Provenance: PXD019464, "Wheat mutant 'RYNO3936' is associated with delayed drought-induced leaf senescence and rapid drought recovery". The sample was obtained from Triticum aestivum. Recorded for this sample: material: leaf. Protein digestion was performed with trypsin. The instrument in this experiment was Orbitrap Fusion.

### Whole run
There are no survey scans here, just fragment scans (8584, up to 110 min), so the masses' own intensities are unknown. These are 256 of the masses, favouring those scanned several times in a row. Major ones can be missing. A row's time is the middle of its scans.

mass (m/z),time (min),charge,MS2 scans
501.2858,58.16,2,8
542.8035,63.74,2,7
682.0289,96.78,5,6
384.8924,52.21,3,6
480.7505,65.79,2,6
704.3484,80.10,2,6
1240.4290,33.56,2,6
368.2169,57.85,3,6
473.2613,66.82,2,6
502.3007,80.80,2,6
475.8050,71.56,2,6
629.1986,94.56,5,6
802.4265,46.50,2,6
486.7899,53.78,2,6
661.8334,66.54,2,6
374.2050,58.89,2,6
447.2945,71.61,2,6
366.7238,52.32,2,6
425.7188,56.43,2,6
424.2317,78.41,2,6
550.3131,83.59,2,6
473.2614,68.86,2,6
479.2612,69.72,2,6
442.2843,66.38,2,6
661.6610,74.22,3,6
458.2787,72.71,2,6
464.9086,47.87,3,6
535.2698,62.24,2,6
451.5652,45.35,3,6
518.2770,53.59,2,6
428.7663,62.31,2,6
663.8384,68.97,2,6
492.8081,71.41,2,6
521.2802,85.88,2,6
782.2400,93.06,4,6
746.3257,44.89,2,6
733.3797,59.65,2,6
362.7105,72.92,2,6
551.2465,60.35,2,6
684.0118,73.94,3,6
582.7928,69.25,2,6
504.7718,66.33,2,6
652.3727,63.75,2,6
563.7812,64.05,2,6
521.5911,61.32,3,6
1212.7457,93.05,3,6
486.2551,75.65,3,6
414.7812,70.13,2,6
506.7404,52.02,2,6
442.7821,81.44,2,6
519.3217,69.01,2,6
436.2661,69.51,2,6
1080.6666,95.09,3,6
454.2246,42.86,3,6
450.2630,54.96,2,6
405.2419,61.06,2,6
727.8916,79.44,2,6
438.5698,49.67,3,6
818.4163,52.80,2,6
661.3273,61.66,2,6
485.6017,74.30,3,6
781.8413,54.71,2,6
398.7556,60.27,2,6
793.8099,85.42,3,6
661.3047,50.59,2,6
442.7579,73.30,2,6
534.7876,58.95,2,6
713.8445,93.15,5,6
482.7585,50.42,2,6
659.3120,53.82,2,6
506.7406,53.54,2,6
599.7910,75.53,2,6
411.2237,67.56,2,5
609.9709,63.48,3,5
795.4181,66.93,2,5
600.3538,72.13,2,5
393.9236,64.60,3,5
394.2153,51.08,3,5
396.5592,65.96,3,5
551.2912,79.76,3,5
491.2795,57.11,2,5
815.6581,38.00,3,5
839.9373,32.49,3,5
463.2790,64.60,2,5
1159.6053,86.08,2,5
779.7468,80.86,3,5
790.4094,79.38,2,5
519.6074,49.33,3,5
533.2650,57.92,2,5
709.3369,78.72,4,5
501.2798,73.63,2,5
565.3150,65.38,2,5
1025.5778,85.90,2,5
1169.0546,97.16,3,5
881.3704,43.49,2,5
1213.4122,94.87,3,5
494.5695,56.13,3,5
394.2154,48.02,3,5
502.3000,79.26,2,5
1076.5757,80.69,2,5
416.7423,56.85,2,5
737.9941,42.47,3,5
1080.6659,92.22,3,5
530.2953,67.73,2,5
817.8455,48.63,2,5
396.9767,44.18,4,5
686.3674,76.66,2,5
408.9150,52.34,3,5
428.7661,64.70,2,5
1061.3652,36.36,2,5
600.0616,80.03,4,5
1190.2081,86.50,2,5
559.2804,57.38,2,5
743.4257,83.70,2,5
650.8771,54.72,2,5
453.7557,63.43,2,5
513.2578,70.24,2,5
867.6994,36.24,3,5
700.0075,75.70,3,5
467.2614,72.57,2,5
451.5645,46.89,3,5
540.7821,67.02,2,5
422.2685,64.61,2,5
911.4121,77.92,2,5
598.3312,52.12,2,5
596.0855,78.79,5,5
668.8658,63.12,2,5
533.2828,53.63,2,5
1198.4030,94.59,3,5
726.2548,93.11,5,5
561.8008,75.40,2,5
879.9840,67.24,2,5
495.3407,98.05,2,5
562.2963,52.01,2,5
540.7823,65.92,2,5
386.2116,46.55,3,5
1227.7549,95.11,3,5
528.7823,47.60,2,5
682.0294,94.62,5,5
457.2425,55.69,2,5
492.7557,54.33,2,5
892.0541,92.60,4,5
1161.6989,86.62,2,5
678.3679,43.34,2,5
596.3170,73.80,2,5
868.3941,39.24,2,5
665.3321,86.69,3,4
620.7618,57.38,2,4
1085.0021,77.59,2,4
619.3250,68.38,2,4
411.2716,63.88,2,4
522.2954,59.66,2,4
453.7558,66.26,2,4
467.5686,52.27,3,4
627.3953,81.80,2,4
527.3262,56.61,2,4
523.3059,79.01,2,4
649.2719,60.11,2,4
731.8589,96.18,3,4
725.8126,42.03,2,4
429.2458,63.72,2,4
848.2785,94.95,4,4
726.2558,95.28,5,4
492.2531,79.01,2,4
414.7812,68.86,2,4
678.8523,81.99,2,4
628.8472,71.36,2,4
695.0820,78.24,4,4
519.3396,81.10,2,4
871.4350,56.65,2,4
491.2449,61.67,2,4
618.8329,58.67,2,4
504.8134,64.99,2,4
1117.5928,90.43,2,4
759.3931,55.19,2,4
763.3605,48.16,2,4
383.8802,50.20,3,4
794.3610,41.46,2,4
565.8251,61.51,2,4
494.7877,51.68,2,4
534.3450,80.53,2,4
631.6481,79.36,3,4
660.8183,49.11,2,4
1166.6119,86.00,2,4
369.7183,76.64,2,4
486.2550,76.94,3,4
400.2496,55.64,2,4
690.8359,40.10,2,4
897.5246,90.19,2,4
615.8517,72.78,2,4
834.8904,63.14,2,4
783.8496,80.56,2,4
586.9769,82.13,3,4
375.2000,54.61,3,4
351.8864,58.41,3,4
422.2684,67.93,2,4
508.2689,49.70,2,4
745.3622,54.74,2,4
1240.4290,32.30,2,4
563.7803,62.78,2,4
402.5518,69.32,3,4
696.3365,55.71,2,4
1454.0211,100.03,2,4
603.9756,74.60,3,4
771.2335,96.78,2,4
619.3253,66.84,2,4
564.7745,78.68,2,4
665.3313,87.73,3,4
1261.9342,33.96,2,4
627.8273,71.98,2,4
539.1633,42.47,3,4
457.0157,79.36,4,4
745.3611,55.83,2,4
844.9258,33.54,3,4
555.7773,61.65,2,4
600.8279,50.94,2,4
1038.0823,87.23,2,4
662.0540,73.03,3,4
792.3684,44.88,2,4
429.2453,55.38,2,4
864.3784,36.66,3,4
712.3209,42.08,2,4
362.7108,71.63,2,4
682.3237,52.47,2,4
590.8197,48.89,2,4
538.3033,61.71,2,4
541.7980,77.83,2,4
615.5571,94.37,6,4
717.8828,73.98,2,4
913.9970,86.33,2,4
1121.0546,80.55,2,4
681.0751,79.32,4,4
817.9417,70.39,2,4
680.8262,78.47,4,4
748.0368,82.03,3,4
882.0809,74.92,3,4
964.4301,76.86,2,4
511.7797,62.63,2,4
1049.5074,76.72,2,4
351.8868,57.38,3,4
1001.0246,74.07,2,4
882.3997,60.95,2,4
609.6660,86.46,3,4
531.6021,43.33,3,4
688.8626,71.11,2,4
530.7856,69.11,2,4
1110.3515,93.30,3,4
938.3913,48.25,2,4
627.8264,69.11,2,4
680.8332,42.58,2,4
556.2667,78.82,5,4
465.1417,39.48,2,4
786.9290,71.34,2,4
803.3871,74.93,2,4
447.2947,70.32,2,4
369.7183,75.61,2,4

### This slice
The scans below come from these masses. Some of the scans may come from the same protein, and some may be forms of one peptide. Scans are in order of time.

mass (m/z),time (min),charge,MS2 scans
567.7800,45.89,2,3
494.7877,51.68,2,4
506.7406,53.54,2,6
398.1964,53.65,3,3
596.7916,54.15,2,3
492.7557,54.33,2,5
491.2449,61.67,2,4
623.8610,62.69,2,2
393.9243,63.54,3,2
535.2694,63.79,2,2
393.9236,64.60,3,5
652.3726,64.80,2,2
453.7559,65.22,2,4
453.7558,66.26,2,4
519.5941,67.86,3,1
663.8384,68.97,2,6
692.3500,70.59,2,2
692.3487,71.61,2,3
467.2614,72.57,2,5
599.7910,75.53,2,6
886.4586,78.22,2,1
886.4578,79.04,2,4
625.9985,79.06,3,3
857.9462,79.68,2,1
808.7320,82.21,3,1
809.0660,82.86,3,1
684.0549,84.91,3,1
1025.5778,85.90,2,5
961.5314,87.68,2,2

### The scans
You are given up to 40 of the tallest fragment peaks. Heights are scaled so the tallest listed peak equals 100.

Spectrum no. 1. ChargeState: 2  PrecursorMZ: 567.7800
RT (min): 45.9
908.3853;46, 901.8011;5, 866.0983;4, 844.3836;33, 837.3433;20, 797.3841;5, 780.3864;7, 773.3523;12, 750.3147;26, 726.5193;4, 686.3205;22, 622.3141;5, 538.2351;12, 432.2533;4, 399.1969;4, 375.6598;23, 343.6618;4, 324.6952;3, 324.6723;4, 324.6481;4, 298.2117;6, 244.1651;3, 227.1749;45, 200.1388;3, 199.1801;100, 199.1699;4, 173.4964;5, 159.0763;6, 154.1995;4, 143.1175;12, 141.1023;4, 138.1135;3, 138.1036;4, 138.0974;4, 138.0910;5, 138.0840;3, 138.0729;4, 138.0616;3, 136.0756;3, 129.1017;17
Matched peaks: 129.1017 [y1-H2O], 159.0763 [int AS], 199.1801 [a2], 227.1749 [b2], 244.1651 [y2], 298.2117 [b3], 343.6618 [y6-CH4SO++], 375.6598 [y6++], 538.2351 [y4], 686.3205 [y6-CH4SO], 750.3147 [y6], 773.3523 [y7-CH4SO], 837.3433 [y7], 844.3836 [y8-CH4SO], 908.3853 [y8]
Peptide: LIASPDM[Oxidation]M[Oxidation]PK (99%)
From: Ribosomal protein (CFC21_012140, A0A9R1IWT2)

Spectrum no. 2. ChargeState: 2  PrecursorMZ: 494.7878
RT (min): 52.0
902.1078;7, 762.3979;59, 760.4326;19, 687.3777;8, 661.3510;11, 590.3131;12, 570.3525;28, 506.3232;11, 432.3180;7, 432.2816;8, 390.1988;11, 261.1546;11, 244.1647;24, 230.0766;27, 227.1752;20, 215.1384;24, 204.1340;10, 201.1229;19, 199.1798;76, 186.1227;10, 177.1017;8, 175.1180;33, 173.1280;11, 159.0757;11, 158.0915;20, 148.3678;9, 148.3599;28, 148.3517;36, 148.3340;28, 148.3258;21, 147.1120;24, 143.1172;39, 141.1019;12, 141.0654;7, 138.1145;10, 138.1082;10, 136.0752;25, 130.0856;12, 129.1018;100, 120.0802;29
Matched peaks: 129.1018 [y1-H2O], 130.0856 [y1-NH3], 147.1120 [y1], 186.1227 [y2-H2O], 199.1798 [a2], 204.1340 [y2], 227.1752 [b2], 390.1988 [y4], 590.3131 [y6], 661.3510 [y7], 762.3979 [y8]
Peptide: LITATVADGK (99%)
From: Oxygen-evolving enhancer protein 2, chloroplastic (PSBP, Q00434)

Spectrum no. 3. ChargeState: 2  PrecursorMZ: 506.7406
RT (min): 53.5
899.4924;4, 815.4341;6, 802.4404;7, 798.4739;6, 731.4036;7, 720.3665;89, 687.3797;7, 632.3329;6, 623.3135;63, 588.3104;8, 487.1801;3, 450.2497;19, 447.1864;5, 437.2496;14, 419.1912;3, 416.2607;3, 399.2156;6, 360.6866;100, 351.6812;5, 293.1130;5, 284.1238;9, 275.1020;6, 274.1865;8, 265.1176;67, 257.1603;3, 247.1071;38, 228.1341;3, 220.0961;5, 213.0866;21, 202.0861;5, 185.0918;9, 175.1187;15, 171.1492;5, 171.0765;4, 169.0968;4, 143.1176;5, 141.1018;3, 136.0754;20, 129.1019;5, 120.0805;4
Matched peaks: 136.0754 [immonium Y], 175.1187 [y1], 185.0918 [int PD-CO], 213.0866 [int PD], 257.1603 [y2-NH3], 265.1176 [a2], 274.1865 [y2], 275.1020 [b2-H2O], 284.1238 [int PDA], 293.1130 [b2], 351.6812 [y6-H2O++], 360.6866 [y6++], 437.2496 [y3], 447.1864 [int YPDA], 487.1801 [b4-H2O], 623.3135 [y5], 720.3665 [y6]
Peptide: EYPDAYVR (99%)
From: Ribulose bisphosphate carboxylase small subunit, chloroplastic 2 (RBCS2, P26667) (or a close relative)

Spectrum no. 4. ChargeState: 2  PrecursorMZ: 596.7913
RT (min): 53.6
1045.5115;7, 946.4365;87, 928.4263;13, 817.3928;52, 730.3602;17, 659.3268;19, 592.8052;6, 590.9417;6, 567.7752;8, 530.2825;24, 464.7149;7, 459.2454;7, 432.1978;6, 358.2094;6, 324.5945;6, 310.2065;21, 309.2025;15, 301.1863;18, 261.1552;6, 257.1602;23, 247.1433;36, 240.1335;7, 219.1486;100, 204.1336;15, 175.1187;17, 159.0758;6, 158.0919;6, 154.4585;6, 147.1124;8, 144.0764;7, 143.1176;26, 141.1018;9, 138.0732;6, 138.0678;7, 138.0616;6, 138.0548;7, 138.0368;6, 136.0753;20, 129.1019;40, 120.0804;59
Matched peaks: 120.0804 [immonium F], 158.0919 [y1-NH3], 159.0758 [int SA], 175.1187 [y1], 219.1486 [a2], 247.1433 [b2], 459.2454 [y3], 464.7149 [y8-H2O++], 530.2825 [y4], 659.3268 [y5], 730.3602 [y6], 817.3928 [y7], 928.4263 [y8-H2O], 946.4365 [y8], 1045.5115 [y9]
Peptide: FVESAEAHFR (99%)
From: Ribosomal protein (CFC21_012140, A0A9R1IWT2)

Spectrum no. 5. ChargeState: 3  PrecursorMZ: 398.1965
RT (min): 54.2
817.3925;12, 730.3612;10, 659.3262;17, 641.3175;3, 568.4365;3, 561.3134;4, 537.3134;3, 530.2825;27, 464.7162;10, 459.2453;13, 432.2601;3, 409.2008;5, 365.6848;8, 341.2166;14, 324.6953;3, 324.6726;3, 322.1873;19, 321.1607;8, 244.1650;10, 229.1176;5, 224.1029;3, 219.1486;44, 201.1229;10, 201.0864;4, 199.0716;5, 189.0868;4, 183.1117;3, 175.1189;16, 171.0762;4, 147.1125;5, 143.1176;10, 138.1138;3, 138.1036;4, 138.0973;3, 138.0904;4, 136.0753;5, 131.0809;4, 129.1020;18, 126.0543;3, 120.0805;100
Same neutral mass as scan 4, in a different charge state. The peaks in common include that scan's y1, y3, y4, y5, y6 and y7.
Matched peaks: 120.0805 [immonium F], 175.1189 [y1], 201.0864 [int AE], 201.1229 [int VE-CO], 219.1486 [a2], 229.1176 [int VE], 321.1607 [y5-H2O++], 322.1873 [y2], 365.6848 [y6++], 409.2008 [y7++], 459.2453 [y3], 464.7162 [y8-H2O++], 530.2825 [y4], 641.3175 [y5-H2O], 659.3262 [y5], 730.3612 [y6], 817.3925 [y7]
Peptide: FVESAEAHFR (99%)
From: Ribosomal protein (CFC21_012140, A0A9R1IWT2)

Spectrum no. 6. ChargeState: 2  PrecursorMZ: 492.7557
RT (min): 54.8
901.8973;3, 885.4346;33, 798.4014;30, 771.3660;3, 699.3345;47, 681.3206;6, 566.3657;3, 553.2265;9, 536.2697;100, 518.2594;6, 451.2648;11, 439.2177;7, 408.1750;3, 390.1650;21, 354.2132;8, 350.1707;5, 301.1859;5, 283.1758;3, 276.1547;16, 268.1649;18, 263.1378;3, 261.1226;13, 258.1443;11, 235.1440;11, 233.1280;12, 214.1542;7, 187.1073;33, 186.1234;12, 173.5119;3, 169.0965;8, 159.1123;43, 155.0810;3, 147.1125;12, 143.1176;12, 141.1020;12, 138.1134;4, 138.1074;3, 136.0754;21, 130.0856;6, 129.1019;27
Matched peaks: 129.1019 [y1-H2O], 130.0856 [y1-NH3], 136.0754 [immonium Y], 147.1125 [y1], 159.1123 [a2], 169.0965 [b2-H2O], 187.1073 [b2], 233.1280 [int YP-CO], 235.1440 [int VY-CO], 258.1443 [y2-H2O], 261.1226 [int YP], 263.1378 [int VY], 268.1649 [b3-H2O], 276.1547 [y2], 350.1707 [y5++], 390.1650 [int PYE], 439.2177 [y3], 518.2594 [y4-H2O], 536.2697 [y4], 553.2265 [int YPYE], 681.3206 [y5-H2O], 699.3345 [y5], 798.4014 [y6], 885.4346 [y7]
Peptide: VSVYPYEK (99%)
From: Large ribosomal subunit protein bL27c (LOC123072054, A0A9R1FP63)

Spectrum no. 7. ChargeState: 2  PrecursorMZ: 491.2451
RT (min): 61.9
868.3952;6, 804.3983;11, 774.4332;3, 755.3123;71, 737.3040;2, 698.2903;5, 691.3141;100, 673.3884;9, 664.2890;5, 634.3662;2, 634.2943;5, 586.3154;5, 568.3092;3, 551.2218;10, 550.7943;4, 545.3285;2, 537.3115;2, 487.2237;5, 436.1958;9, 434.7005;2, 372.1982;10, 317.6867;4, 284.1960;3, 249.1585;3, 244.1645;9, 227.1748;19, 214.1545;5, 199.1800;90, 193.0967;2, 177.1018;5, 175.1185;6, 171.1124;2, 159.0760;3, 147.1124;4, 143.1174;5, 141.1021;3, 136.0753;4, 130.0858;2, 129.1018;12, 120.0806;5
Matched peaks: 120.0806 [immonium F], 143.1174 [int IG-CO], 171.1124 [int IG], 175.1185 [y1], 199.1800 [a2], 227.1748 [b2], 284.1960 [b3], 372.1982 [y3-CH4SO], 434.7005 [y7++], 436.1958 [y3], 487.2237 [y4-CH4SO], 551.2218 [y4], 634.2943 [y5-CH4SO], 691.3141 [y6-CH4SO], 698.2903 [y5], 737.3040 [y6-H2O], 755.3123 [y6], 804.3983 [y7-CH4SO], 868.3952 [y7]
Peptide: IIGFDNM[Oxidation]R (99%)
From: a variant or close relative of Ribulose bisphosphate carboxylase small subunit, chloroplastic 2 (RBCS2, P26667)

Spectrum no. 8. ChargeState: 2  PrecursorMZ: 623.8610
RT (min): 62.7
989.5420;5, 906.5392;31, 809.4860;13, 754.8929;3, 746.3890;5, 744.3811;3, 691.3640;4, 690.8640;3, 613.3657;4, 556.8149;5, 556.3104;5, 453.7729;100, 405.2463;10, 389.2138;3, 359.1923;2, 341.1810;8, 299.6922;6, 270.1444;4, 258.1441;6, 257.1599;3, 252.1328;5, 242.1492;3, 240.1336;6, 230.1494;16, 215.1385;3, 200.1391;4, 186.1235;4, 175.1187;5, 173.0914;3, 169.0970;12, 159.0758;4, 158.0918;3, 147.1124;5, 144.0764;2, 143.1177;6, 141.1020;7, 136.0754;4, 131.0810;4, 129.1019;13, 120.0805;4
Matched peaks: 129.1019 [y1-H2O], 141.1020 [int PA-CO], 147.1124 [y1], 169.0970 [int PA], 173.0914 [b2], 200.1391 [y2-H2O], 242.1492 [a3], 252.1328 [b3-H2O], 257.1599 [y3-H2O], 258.1441 [y3-NH3], 270.1444 [b3], 341.1810 [b4], 405.2463 [y9++], 453.7729 [y10++], 613.3657 [y7], 809.4860 [y9], 906.5392 [y10]
Peptide: ATPAPPVGPALGAK (99%)
From: Large ribosomal subunit protein uL11c (LOC123105946, A0A3B6KU60)

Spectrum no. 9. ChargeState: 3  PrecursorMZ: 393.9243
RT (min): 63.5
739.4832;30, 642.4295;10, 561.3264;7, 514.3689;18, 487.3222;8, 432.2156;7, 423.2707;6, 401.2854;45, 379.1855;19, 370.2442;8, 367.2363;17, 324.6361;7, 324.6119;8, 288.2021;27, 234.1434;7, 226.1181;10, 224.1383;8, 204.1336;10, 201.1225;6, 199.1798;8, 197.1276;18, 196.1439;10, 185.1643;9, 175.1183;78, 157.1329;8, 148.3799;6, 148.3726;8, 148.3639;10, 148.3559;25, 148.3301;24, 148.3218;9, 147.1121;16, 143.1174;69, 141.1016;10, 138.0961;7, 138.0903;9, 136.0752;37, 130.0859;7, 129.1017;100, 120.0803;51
Matched peaks: 175.1183 [y1], 224.1383 [b2-H2O], 226.1181 [int PGA], 288.2021 [y2], 370.2442 [y7++], 401.2854 [y3], 423.2707 [b4-H2O], 514.3689 [y4], 642.4295 [y6], 739.4832 [y7]
Peptide: QLAKPGAIIIR (99%)
From: Large ribosomal subunit protein bL27c (LOC123072054, A0A9R1FP63)

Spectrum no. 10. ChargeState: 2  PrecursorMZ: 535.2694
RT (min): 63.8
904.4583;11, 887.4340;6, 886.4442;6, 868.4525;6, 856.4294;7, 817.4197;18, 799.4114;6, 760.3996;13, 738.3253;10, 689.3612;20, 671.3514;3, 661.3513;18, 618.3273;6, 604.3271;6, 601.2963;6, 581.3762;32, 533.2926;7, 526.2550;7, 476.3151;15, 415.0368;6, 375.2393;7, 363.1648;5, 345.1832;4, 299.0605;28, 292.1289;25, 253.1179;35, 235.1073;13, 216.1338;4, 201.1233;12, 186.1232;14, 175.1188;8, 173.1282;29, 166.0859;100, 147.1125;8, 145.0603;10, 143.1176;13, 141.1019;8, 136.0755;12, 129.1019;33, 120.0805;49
Matched peaks: 120.0805 [immonium F], 145.0603 [int GS], 166.0859 [y1], 235.1073 [y2-H2O], 253.1179 [y2], 292.1289 [y3-H2O], 345.1832 [b6++], 363.1648 [y4-H2O], 375.2393 [b3], 601.2963 [b5-NH3], 618.3273 [b5], 671.3514 [b6-H2O], 689.3612 [b6], 760.3996 [b7], 799.4114 [b8-H2O], 817.4197 [b8], 886.4442 [b9-H2O], 887.4340 [b9-NH3], 904.4583 [b9]
Peptide: KFVENAAGSF (99%)
From: Oxygen-evolving enhancer protein 2, chloroplastic (PSBP, Q00434)

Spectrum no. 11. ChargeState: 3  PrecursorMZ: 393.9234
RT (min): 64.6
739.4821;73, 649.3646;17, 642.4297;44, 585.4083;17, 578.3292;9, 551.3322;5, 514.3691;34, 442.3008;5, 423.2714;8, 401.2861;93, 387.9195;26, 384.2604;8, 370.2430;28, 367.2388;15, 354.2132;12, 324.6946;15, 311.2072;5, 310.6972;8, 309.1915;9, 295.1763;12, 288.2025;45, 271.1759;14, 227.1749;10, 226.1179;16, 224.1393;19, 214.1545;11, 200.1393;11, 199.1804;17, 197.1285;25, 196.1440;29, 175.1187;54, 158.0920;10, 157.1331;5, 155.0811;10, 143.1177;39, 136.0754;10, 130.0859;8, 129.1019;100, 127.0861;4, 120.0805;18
Same precursor as scan 9. Recurring here: scan 9's y1, y2, y3, y4, y6, y7 and y7++.
Matched peaks: 127.0861 [int PG-CO], 155.0811 [int PG], 158.0920 [y1-NH3], 175.1187 [y1], 199.1804 [int II-CO], 200.1393 [int AK], 214.1545 [a2], 224.1393 [b2-H2O], 226.1179 [int PGA], 227.1749 [int II], 271.1759 [y2-NH3], 288.2025 [y2], 295.1763 [b3-H2O], 324.6946 [b7-H2O++], 354.2132 [int AKPG], 370.2430 [y7++], 384.2604 [y3-NH3], 387.9195 [precursor-H2O+++], 401.2861 [y3], 423.2714 [b4-H2O], 514.3691 [y4], 578.3292 [b6-NH3], 585.4083 [y5], 642.4297 [y6], 649.3646 [b7-NH3], 739.4821 [y7]
Peptide: QLAKPGAIIIR (99%)
From: Large ribosomal subunit protein bL27c (LOC123072054, A0A9R1FP63)

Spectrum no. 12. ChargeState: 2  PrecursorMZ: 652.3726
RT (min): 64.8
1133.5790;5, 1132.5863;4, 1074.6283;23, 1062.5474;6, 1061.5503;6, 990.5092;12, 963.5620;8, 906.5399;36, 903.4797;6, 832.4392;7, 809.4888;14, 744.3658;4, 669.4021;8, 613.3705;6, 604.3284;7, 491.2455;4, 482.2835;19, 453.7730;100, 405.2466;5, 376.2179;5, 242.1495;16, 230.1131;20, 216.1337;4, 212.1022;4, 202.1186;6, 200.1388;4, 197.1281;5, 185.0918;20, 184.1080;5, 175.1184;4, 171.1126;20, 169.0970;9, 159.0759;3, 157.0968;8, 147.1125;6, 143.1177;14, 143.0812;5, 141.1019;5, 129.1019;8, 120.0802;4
Matched peaks: 129.1019 [y1-H2O], 141.1019 [int PA-CO], 143.1177 [int LG-CO], 147.1125 [y1], 157.0968 [int VG], 169.0970 [int PA], 171.1126 [int LG], 197.1281 [int PV], 200.1388 [y2-H2O], 202.1186 [a2], 212.1022 [b2-H2O], 230.1131 [b2], 242.1495 [int ALG], 405.2466 [y9++], 453.7730 [y10++], 613.3705 [y7], 809.4888 [y9], 906.5399 [y10], 1074.6283 [y12]
Peptide: [Carbamidomethyl]-ATPAPPVGPALGAK (35%)
From: Large ribosomal subunit protein uL11c (LOC123105946, A0A3B6KU60), if the peptide is right

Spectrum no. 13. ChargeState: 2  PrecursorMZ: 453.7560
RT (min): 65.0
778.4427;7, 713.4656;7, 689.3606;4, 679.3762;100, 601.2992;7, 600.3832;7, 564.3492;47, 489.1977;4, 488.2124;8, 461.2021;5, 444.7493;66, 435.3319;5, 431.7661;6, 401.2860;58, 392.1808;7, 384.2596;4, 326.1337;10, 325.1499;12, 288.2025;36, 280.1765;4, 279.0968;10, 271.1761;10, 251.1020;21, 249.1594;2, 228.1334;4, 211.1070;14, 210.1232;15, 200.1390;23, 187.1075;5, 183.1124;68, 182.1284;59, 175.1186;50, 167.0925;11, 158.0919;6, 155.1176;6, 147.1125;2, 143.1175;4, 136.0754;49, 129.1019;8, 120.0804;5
Matched peaks: 136.0754 [immonium Y], 158.0919 [y1-NH3], 175.1186 [y1], 200.1390 [a2], 210.1232 [b2-H2O], 211.1070 [b2-NH3], 228.1334 [b2], 251.1020 [int DY-CO], 271.1761 [y2-NH3], 279.0968 [int DY], 288.2025 [y2], 325.1499 [b3-H2O], 326.1337 [b3-NH3], 384.2596 [y3-NH3], 392.1808 [int DYL], 401.2860 [y3], 444.7493 [precursor-H2O++], 488.2124 [b4-H2O], 489.1977 [b4-NH3], 564.3492 [y4], 601.2992 [b5-H2O], 679.3762 [y5], 778.4427 [y6]
Peptide: QVDYLIR (99%)
From: Ribulose bisphosphate carboxylase small subunit, chloroplastic 2 (RBCS2, P26667) (or a close relative)

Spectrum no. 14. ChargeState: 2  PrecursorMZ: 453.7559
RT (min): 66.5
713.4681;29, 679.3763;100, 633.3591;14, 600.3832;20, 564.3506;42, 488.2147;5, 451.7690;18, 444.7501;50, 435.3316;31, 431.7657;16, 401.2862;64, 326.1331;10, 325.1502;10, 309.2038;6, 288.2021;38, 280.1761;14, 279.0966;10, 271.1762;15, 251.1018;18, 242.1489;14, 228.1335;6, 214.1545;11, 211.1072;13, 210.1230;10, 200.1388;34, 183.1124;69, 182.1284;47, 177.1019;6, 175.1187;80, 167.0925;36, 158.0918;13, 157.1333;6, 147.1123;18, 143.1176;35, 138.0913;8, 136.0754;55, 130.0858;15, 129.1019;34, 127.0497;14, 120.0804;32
The same precursor as scan 13, but 2 min later. The peaks in common include scan 13's b2, y1, y2, y3, y4 and y5.
Matched peaks: 136.0754 [immonium Y], 158.0918 [y1-NH3], 175.1187 [y1], 200.1388 [a2], 210.1230 [b2-H2O], 211.1072 [b2-NH3], 228.1335 [b2], 251.1018 [int DY-CO], 271.1762 [y2-NH3], 279.0966 [int DY], 288.2021 [y2], 325.1502 [b3-H2O], 326.1331 [b3-NH3], 401.2862 [y3], 444.7501 [precursor-H2O++], 488.2147 [b4-H2O], 564.3506 [y4], 679.3763 [y5]
Peptide: QVDYLIR (99%)
From: Ribulose bisphosphate carboxylase small subunit, chloroplastic 2 (RBCS2, P26667) (or a close relative)

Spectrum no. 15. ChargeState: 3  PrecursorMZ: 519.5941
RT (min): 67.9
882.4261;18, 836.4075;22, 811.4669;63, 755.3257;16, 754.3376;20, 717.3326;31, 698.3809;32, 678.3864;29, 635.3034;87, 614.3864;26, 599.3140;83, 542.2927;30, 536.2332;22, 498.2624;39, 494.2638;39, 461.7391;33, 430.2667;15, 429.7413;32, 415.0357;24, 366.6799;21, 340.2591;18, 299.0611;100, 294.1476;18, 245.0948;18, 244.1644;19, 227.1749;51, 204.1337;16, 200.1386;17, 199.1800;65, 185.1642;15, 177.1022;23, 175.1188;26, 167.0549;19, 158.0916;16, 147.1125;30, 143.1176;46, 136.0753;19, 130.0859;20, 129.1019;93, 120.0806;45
Matched peaks: 129.1019 [y1-H2O], 130.0859 [y1-NH3], 136.0753 [immonium Y], 147.1125 [y1], 294.1476 [y2], 366.6799 [b6++], 429.7413 [y8-CH4SO++], 430.2667 [y4-CH4SO], 461.7391 [y8++], 494.2638 [y4], 498.2624 [precursor-CH4SO+++], 536.2332 [b4], 614.3864 [y6-CH4SO], 635.3034 [b5], 678.3864 [y6]
Peptide: KEYDVPM[Oxidation]AISLM[Oxidation]K (99%)
From: Ribosomal protein (CFC21_012140, A0A9R1IWT2)
Another precursor seems to contribute: IILVGPPGSGK [z=2] - 204.1337 [y2], 227.1749 [b2], 340.2591 [b3], 542.2927 [y6], 599.3140 [y7], 698.3809 [y8], 811.4669 [y9]

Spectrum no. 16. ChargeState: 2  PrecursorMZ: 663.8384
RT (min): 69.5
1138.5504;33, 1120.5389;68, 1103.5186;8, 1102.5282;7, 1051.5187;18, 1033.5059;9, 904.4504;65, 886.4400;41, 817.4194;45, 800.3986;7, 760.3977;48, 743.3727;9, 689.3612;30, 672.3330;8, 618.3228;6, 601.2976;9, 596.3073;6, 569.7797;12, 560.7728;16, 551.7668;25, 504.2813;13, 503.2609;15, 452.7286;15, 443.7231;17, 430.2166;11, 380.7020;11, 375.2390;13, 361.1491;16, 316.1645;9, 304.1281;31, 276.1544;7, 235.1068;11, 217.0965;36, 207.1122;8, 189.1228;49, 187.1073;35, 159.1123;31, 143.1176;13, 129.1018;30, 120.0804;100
Against scan 10, the neutral mass is about 257.14 Da heavier. Recurring here: that scan's b3, b5, b6, b7, b8 and b9.
Matched peaks: 120.0804 [immonium F], 159.1123 [int SV-CO], 187.1073 [int SV], 189.1228 [y2], 207.1122 [int SF-CO], 217.0965 [int SF-H2O], 235.1068 [int SF], 276.1544 [y3], 375.2390 [b3], 380.7020 [b7++], 443.7231 [b9-H2O++], 452.7286 [b9++], 504.2813 [b4], 560.7728 [b11-H2O++], 569.7797 [b11++], 601.2976 [b5-NH3], 618.3228 [b5], 672.3330 [b6-NH3], 689.3612 [b6], 743.3727 [b7-NH3], 760.3977 [b7], 800.3986 [b8-NH3], 817.4194 [b8], 886.4400 [b9-H2O], 904.4504 [b9], 1033.5059 [b10-H2O], 1051.5187 [b10], 1120.5389 [b11-H2O], 1138.5504 [b11]
Peptide: KFVENAAGSFSVA (90%) / KVFENAAGSFSVA (5%)
Two adjacent residues could be the other way round.
From: Oxygen-evolving enhancer protein 2, chloroplastic (PSBP, Q00434)

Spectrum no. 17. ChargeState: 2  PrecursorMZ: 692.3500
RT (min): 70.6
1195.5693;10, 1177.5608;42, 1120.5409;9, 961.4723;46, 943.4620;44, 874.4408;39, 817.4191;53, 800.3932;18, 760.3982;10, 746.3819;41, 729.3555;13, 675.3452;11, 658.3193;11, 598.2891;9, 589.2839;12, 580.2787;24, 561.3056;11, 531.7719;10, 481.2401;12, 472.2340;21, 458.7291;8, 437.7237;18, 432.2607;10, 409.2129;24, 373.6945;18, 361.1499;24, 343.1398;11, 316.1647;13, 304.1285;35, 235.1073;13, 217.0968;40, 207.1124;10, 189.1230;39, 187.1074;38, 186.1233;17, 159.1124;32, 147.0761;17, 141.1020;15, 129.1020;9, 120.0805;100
Against scan 16, the neutral mass is about 57.02 Da heavier. Recurring here: that scan's y2. Moved by the same mass: scan 16's b3 to 432.2607, b4 to 561.3056, b5 to 675.3452, b6 to 746.3819, b7 to 817.4191.
Matched peaks: 120.0805 [immonium F], 159.1124 [int SV-CO], 186.1233 [b1], 187.1074 [int SV], 189.1230 [y2], 207.1124 [int SF-CO], 217.0968 [int SF-H2O], 235.1073 [int SF], 316.1647 [b2-NH3], 373.6945 [b6++], 409.2129 [b7++], 432.2607 [b3], 437.7237 [b8++], 472.2340 [b9-H2O++], 481.2401 [b9++], 561.3056 [b4], 589.2839 [b11-H2O++], 598.2891 [b11++], 658.3193 [b5-NH3], 675.3452 [b5], 729.3555 [b6-NH3], 746.3819 [b6], 800.3932 [b7-NH3], 817.4191 [b7], 874.4408 [b8], 943.4620 [b9-H2O], 961.4723 [b9], 1177.5608 [b11-H2O], 1195.5693 [b11]
Peptide: [Carbamidomethyl]-KFVENAAGSFSVA (85%)
From: Oxygen-evolving enhancer protein 2, chloroplastic (PSBP, Q00434)

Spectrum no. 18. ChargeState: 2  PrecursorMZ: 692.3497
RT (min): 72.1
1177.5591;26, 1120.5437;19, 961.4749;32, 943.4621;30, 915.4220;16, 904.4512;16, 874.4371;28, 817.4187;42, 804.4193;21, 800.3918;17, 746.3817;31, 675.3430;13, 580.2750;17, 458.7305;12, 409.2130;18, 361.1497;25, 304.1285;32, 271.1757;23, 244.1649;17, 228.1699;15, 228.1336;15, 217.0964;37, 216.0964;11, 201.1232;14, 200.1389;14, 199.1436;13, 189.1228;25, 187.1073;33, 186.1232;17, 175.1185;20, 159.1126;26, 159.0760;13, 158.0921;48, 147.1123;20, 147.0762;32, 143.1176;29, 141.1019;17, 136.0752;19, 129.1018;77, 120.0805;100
The same precursor as scan 17, but 2 min later. Shared peaks include scan 17's b1, b5, b6, b7, b7++, b8, b9 and y2.
Matched peaks: 120.0805 [immonium F], 186.1232 [b1], 189.1228 [y2], 216.0964 [int AGS], 409.2130 [b7++], 675.3430 [b5], 746.3817 [b6], 800.3918 [b7-NH3], 817.4187 [b7], 874.4371 [b8], 943.4621 [b9-H2O], 961.4749 [b9], 1177.5591 [b11-H2O]
Peptide: [Carbamidomethyl]-KFVENAAGSFSVA (55%) / KFVE[Carbamidomethyl]NAAGSFSVA (25%)
The site of the modification is ambiguous.
From: Oxygen-evolving enhancer protein 2, chloroplastic (PSBP, Q00434), if the peptide is right

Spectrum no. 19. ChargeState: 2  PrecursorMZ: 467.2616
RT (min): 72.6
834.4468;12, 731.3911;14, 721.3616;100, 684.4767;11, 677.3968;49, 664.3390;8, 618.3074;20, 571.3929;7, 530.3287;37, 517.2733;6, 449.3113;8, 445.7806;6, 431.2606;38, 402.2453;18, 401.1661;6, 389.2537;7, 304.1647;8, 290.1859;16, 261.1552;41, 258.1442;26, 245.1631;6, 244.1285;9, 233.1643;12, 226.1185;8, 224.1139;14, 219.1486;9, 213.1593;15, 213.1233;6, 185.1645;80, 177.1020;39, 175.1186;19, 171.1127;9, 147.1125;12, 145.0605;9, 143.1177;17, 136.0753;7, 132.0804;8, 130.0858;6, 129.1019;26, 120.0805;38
Matched peaks: 120.0805 [immonium F], 175.1186 [y1], 185.1645 [a2], 213.1593 [b2], 402.2453 [y3], 517.2733 [y4], 664.3390 [y5], 721.3616 [y6], 834.4468 [y7]
Peptide: VIGFDNLR (99%)
From: a variant or close relative of Ribulose bisphosphate carboxylase small subunit, chloroplastic 2 (RBCS2, P26667)

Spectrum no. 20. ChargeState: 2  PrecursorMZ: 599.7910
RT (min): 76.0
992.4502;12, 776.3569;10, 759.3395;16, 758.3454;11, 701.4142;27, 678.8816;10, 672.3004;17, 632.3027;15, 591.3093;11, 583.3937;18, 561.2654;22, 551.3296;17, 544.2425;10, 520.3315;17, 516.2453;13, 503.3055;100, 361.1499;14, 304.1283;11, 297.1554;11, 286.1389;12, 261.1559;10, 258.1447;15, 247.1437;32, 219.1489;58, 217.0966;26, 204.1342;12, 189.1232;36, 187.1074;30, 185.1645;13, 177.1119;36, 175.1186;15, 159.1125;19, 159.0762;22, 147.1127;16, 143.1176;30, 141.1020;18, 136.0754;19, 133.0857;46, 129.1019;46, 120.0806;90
Against scan 16, this peptide measures about 128.09 Da lighter. The peaks in common include scan 16's y2. Shifted by that mass: that scan's b3 to 247.1437 (b2 here), b6 to 561.2654 (b5 here), b7 to 632.3027 (b6 here), b9 to 776.3569 (b8 here).
Matched peaks: 120.0806 [immonium F], 189.1232 [y2], 219.1489 [a2], 247.1437 [b2], 258.1447 [y3-H2O], 544.2425 [b5-NH3], 561.2654 [b5], 632.3027 [b6], 672.3004 [b7-NH3], 758.3454 [b8-H2O], 776.3569 [b8], 992.4502 [b10-H2O]
Peptide: FVENAAGSFSVA (90%)
From: Oxygen-evolving enhancer protein 2, chloroplastic (PSBP, Q00434)

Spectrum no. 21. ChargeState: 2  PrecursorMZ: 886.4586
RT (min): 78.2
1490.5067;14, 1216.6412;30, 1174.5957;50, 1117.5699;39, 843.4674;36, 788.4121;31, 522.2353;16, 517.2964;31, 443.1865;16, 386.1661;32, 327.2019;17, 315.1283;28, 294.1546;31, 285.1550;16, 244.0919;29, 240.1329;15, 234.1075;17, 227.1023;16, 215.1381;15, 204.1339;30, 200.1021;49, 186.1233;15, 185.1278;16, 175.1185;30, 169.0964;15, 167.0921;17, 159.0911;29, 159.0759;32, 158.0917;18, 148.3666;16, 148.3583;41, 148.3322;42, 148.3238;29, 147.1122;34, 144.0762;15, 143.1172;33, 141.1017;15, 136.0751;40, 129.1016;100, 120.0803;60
Matched peaks: 129.1016 [y1-H2O], 147.1122 [y1], 200.1021 [b3], 443.1865 [b5], 517.2964 [y4], 1117.5699 [y10], 1216.6412 [y11]
Peptide: AAGAD[Carbamidomethyl]IVGSDDLIEQIK (25%) / [Carbamidomethyl]-AAGADIVGSDDLIEQIK (5%)
The site of the modification is ambiguous.
From: Ribosomal protein (CFC21_012140, A0A9R1IWT2), if the peptide is right

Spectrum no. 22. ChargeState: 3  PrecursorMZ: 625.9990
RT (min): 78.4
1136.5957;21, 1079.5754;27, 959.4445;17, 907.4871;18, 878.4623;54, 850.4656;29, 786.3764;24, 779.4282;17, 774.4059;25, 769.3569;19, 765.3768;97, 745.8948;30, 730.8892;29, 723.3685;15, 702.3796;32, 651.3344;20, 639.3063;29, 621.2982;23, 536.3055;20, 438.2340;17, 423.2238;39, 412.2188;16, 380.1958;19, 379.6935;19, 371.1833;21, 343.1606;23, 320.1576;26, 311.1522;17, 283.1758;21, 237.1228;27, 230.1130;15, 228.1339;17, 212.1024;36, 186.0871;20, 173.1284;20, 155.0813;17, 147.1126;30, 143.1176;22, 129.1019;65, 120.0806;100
Matched peaks: no ion series assigned
Peptide: unknown

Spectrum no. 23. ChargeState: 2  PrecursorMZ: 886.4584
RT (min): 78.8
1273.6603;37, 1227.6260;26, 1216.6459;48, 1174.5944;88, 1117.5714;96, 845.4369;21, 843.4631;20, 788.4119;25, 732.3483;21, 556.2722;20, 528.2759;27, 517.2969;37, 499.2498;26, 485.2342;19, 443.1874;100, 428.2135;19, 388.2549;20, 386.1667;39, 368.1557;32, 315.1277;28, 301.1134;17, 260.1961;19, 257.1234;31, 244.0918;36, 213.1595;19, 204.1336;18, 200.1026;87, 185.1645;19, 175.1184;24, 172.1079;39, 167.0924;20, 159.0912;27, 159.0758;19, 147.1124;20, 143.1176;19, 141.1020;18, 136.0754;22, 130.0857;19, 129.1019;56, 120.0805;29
Matched peaks: 129.1019 [y1-H2O], 130.0857 [y1-NH3], 147.1124 [y1], 172.1079 [a3], 185.1645 [int IV-CO], 200.1026 [b3], 213.1595 [int IV], 244.0918 [int GAD], 260.1961 [y2], 315.1277 [int AGAD], 368.1557 [b5-H2O], 386.1667 [b5], 388.2549 [y3], 499.2498 [b6], 517.2969 [y4], 1117.5714 [y9], 1174.5944 [y10], 1273.6603 [y11]
Peptide: AAGADIVGSD[Carbamidomethyl]DLIEQIK (30%) / AAGADIVGSDD[Carbamidomethyl]LIEQIK (30%)
The site of the modification is ambiguous.
From: Ribosomal protein (CFC21_012140, A0A9R1IWT2), if the peptide is right

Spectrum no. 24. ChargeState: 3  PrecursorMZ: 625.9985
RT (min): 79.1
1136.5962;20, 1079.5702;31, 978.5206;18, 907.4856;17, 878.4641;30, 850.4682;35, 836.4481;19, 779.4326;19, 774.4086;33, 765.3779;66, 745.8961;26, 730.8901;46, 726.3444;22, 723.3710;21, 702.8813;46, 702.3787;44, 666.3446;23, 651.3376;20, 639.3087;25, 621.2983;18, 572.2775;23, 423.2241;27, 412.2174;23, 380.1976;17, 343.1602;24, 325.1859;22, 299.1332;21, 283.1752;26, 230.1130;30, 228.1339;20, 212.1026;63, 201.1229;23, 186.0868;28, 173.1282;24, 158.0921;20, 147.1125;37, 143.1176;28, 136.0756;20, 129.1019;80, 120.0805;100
Matched peaks: no ion series assigned
Peptide: unidentified

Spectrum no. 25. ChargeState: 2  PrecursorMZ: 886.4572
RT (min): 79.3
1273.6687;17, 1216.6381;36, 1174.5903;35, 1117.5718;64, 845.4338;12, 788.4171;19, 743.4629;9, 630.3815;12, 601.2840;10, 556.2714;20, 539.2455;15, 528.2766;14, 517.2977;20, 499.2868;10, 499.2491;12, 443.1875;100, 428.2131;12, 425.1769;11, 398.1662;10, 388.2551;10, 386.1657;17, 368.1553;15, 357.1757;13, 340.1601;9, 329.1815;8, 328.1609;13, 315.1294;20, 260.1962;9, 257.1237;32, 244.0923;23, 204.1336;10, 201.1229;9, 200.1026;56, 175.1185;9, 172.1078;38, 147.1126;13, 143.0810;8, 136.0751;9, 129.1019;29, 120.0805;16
Matched peaks: 129.1019 [y1-H2O], 147.1126 [y1], 172.1078 [a2], 200.1026 [b2], 244.0923 [int GAD], 257.1237 [b3], 260.1962 [y2], 315.1294 [int AGAD], 328.1609 [b4], 357.1757 [int GADI], 388.2551 [y3], 425.1769 [b5-H2O], 443.1875 [b5], 499.2868 [y4-H2O], 517.2977 [y4], 528.2766 [a6], 556.2714 [b6], 630.3815 [y5], 743.4629 [y6], 1117.5718 [y10], 1216.6381 [y11]
Peptide: [Carbamidomethyl]-AAGADIVGSDDLIEQIK (65%)
From: Ribosomal protein (CFC21_012140, A0A9R1IWT2), if the peptide is right

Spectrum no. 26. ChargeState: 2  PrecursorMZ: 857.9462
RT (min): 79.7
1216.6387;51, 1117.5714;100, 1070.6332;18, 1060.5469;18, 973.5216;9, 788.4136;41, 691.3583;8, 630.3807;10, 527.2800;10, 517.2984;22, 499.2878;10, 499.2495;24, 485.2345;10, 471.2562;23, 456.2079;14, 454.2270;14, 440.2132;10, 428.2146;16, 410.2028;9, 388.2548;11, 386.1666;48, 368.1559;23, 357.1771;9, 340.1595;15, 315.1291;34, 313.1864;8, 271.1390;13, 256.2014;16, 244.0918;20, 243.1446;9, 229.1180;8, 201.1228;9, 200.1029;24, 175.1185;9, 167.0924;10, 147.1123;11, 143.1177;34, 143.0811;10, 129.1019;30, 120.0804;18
Matched peaks: 129.1019 [y1-H2O], 143.0811 [b2], 147.1123 [y1], 200.1029 [b3], 201.1228 [int DI-CO], 229.1180 [int DI], 243.1446 [a4], 244.0918 [int GAD], 271.1390 [b4], 315.1291 [int AGAD], 357.1771 [int GADI], 368.1559 [b5-H2O], 386.1666 [b5], 388.2548 [y3], 471.2562 [a6], 499.2495 [b6], 499.2878 [y4-H2O], 517.2984 [y4], 630.3807 [y5], 973.5216 [y8], 1060.5469 [y9], 1117.5714 [y10], 1216.6387 [y11]
Peptide: AAGADIVGSDDLIEQIK (99%)
From: Ribosomal protein (CFC21_012140, A0A9R1IWT2)

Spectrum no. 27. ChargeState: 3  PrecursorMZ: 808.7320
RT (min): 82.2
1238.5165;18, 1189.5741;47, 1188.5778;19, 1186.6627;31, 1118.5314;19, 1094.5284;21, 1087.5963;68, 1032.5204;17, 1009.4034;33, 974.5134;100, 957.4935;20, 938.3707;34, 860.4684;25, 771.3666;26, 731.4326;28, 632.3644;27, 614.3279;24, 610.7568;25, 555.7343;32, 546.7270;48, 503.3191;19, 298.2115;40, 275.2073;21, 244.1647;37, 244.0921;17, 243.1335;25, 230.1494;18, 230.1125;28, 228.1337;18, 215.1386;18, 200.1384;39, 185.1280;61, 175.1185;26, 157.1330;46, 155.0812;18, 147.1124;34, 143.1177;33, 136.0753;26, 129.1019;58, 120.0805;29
Matched peaks: 120.0805 [immonium F], 129.1019 [y1-H2O], 147.1124 [y1], 275.2073 [y2], 503.3191 [y4], 632.3644 [y5], 731.4326 [y6], 860.4684 [y7], 938.3707 [b8], 957.4935 [y8-NH3], 974.5134 [y8], 1009.4034 [b9], 1087.5963 [y9], 1186.6627 [y10], 1238.5165 [b11]
Peptide: LPM[Oxidation]FGC[Carbamidomethyl]TDATQVLNEVEEVKK (50%) / LPM[Oxidation]FGC[Carbamidomethyl]TDATQVINEVEEVKK (50%)
Leucine and isoleucine cannot be told apart here.
From: Ribulose bisphosphate carboxylase small subunit, chloroplastic 2 (RBCS2, P26667) (or a close relative)

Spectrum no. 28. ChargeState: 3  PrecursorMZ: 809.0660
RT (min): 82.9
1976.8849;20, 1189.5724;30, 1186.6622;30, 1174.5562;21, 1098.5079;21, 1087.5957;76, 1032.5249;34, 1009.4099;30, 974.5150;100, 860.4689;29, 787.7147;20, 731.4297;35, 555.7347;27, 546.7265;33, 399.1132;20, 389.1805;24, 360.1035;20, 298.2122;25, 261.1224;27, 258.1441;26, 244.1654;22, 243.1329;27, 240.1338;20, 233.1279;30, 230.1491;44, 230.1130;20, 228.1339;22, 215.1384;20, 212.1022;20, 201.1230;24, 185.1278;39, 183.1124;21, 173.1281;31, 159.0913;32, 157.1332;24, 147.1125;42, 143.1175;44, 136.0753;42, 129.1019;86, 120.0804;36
Matched peaks: 120.0804 [immonium F], 129.1019 [y1-H2O], 147.1125 [y1], 731.4297 [y6], 860.4689 [y7], 974.5150 [y8], 1009.4099 [b9], 1087.5957 [y9], 1098.5079 [y19-H2O++], 1186.6622 [y10]
Peptide: LPM[Oxidation]FGC[Carbamidomethyl]TDATQVLNEVEEVKK picked at isotope +1 (45%) / LPM[Oxidation]FGC[Carbamidomethyl]TDATQVINEVEEVKK picked at isotope +1 (45%)
Leucine and isoleucine cannot be told apart here.
From: Ribulose bisphosphate carboxylase small subunit, chloroplastic 2 (RBCS2, P26667) (or a close relative)

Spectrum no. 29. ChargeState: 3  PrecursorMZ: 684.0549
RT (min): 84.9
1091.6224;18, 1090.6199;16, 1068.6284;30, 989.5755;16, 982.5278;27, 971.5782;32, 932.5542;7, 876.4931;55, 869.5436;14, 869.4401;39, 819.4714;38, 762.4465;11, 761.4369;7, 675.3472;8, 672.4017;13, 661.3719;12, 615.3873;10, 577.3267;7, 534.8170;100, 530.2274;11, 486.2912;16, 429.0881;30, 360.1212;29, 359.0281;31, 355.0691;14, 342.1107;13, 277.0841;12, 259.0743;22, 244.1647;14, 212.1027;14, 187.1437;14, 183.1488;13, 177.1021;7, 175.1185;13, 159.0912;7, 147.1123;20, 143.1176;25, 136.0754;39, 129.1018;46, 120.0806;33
Matched peaks: 120.0806 [immonium F], 129.1018 [y1-H2O], 136.0754 [immonium Y], 147.1123 [y1], 187.1437 [y3++], 486.2912 [y9++], 534.8170 [y10++], 761.4369 [y7], 869.4401 [b7], 971.5782 [y9], 982.5278 [b8], 1068.6284 [y10]
Peptide: KFETLSYLPPLSTEALLK (90%)
From: Ribulose bisphosphate carboxylase small subunit, chloroplastic 2 (RBCS2, P26667)

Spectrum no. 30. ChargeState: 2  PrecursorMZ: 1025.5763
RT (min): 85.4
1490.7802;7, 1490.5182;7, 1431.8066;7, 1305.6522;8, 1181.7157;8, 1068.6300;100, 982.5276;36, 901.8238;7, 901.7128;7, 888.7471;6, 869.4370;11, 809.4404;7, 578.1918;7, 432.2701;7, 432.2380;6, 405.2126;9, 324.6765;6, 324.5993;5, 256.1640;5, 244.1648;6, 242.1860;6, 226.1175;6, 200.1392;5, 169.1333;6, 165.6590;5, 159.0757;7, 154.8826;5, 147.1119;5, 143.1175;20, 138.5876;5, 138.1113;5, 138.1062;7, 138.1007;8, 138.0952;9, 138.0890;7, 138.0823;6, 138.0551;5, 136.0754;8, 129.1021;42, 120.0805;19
The same neutral mass as scan 29, in a different charge state and at about the same time. Recurring here: that scan's b7, b8, y1 and y10.
Matched peaks: 120.0805 [immonium F], 129.1021 [y1-H2O], 136.0754 [immonium Y], 147.1119 [y1], 242.1860 [y2-H2O], 405.2126 [b3], 869.4370 [b7], 982.5276 [b8], 1068.6300 [y10], 1181.7157 [y11], 1431.8066 [y13]
Peptide: KFETLSYLPPLSTEALLK (90%)
From: Ribulose bisphosphate carboxylase small subunit, chloroplastic 2 (RBCS2, P26667)

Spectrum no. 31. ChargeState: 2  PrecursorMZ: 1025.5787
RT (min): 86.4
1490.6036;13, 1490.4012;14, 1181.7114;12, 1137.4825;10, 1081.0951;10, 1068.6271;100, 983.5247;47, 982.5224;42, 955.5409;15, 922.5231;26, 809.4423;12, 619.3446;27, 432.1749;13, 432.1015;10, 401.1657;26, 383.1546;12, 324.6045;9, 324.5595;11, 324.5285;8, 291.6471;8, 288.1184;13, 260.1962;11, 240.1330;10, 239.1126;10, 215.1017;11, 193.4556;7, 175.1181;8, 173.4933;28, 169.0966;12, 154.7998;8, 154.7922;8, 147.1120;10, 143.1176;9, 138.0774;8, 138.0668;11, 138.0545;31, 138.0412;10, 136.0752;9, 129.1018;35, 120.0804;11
The same neutral mass as scan 29, at another charge, but 2 min later. Shared peaks include that scan's b8, y1 and y10.
Matched peaks: 120.0804 [immonium F], 129.1018 [y1-H2O], 136.0752 [immonium Y], 147.1120 [y1], 260.1962 [y2], 619.3446 [b5], 982.5224 [b8], 983.5247 [b8 iso1], 1068.6271 [y10], 1181.7114 [y11]
Peptide: KFETLSYLPPLSTEALLK (90%)
From: Ribulose bisphosphate carboxylase small subunit, chloroplastic 2 (RBCS2, P26667)

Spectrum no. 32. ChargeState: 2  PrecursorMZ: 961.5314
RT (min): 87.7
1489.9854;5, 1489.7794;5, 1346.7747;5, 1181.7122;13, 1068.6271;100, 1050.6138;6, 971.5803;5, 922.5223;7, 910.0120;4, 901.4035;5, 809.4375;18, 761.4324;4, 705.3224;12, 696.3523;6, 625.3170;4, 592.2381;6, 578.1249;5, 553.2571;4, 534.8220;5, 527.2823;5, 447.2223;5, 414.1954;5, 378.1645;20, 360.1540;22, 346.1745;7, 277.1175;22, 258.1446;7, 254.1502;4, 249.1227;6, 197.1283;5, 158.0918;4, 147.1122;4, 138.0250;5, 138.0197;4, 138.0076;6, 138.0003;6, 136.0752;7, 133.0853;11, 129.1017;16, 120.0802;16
Against scan 30, the neutral mass is about 128.09 Da lighter. The peaks in common include that scan's y1, y10 and y11. Shifted by that mass: scan 30's b3 to 277.1175 (b2 here).
Matched peaks: 120.0802 [immonium F], 129.1017 [y1-H2O], 136.0752 [immonium Y], 147.1122 [y1], 249.1227 [a2], 277.1175 [b2], 360.1540 [b3-H2O], 378.1645 [b3], 534.8220 [y10++], 625.3170 [int PPLSTE], 761.4324 [y7], 971.5803 [y9], 1050.6138 [y10-H2O], 1068.6271 [y10], 1181.7122 [y11]
Peptide: FETLSYLPPLSTEALLK (90%)
From: Ribulose bisphosphate carboxylase small subunit, chloroplastic 2 (RBCS2, P26667)

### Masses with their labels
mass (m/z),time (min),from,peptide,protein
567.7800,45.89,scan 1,LIASPDM[Oxidation]M[Oxidation]PK,Ribosomal protein (A0A9R1IWT2)
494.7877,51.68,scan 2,LITATVADGK,PSBP
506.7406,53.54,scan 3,EYPDAYVR,RBCS2 (or a close relative)
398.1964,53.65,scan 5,FVESAEAHFR,Ribosomal protein (A0A9R1IWT2)
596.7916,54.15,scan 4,FVESAEAHFR,Ribosomal protein (A0A9R1IWT2)
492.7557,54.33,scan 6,VSVYPYEK,Large ribosomal subunit protein bL27c (A0A9R1FP63)
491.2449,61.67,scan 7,IIGFDNM[Oxidation]R,a variant or close relative of RBCS2
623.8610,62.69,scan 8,ATPAPPVGPALGAK,Large ribosomal subunit protein uL11c (A0A3B6KU60)
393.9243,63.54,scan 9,QLAKPGAIIIR,Large ribosomal subunit protein bL27c (A0A9R1FP63)
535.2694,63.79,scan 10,KFVENAAGSF,PSBP
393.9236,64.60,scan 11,QLAKPGAIIIR,Large ribosomal subunit protein bL27c (A0A9R1FP63)
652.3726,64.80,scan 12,[Carbamidomethyl]-ATPAPPVGPALGAK (only a guess),"Large ribosomal subunit protein uL11c (A0A3B6KU60), if the peptide is right"
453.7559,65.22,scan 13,QVDYLIR,RBCS2 (or a close relative)
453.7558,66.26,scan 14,QVDYLIR,RBCS2 (or a close relative)
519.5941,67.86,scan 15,KEYDVPM[Oxidation]AISLM[Oxidation]K,Ribosomal protein (A0A9R1IWT2)
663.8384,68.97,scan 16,KFVENAAGSFSVA,PSBP
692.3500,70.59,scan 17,[Carbamidomethyl]-KFVENAAGSFSVA,PSBP
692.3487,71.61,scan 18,[Carbamidomethyl]-KFVENAAGSFSVA (uncertain),"PSBP, if the peptide is right"
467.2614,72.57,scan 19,VIGFDNLR,a variant or close relative of RBCS2
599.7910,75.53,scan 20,FVENAAGSFSVA,PSBP
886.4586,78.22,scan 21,AAGAD[Carbamidomethyl]IVGSDDLIEQIK (only a guess),"Ribosomal protein (A0A9R1IWT2), if the peptide is right"
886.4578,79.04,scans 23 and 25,[Carbamidomethyl]-AAGADIVGSDDLIEQIK (uncertain),"Ribosomal protein (A0A9R1IWT2), if the peptide is right"
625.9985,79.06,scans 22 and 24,unknown,-
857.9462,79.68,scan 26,AAGADIVGSDDLIEQIK,Ribosomal protein (A0A9R1IWT2)
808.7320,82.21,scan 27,LPM[Oxidation]FGC[Carbamidomethyl]TDATQVLNEVEEVKK (I or L uncertain),RBCS2 (or a close relative)
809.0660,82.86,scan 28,LPM[Oxidation]FGC[Carbamidomethyl]TDATQVLNEVEEVKK picked at isotope +1 (I or L uncertain),RBCS2 (or a close relative)
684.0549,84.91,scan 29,KFETLSYLPPLSTEALLK,RBCS2
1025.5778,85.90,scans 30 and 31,KFETLSYLPPLSTEALLK,RBCS2
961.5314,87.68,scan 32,FETLSYLPPLSTEALLK,RBCS2

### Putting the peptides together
- Scans 1, 4, 5, 15 and 26: 4 peptides of Ribosomal protein (CFC21_012140, A0A9R1IWT2). These scans cover residues 129-141, 148-157, 199-215 and 224-233 of its 348 residues. Scans 21, 23 and 25 may belong here too.
- Scans 2, 10, 16, 17 and 20: 4 peptides of Oxygen-evolving enhancer protein 2, chloroplastic (PSBP, Q00434). These scans cover residues 219-228 and 246-258 of its 258 residues. Scan 18 may belong here too.
- Scans 3, 7, 13, 14, 19, 27, 28, 29, 30, 31 and 32: 7 peptides of Ribulose bisphosphate carboxylase small subunit, chloroplastic 2 (RBCS2, P26667) or of its close relatives.
- Scans 6, 9 and 11: 2 peptides of Large ribosomal subunit protein bL27c (LOC123072054, A0A9R1FP63). These scans cover residues 78-88 and 128-135 of its 185 residues.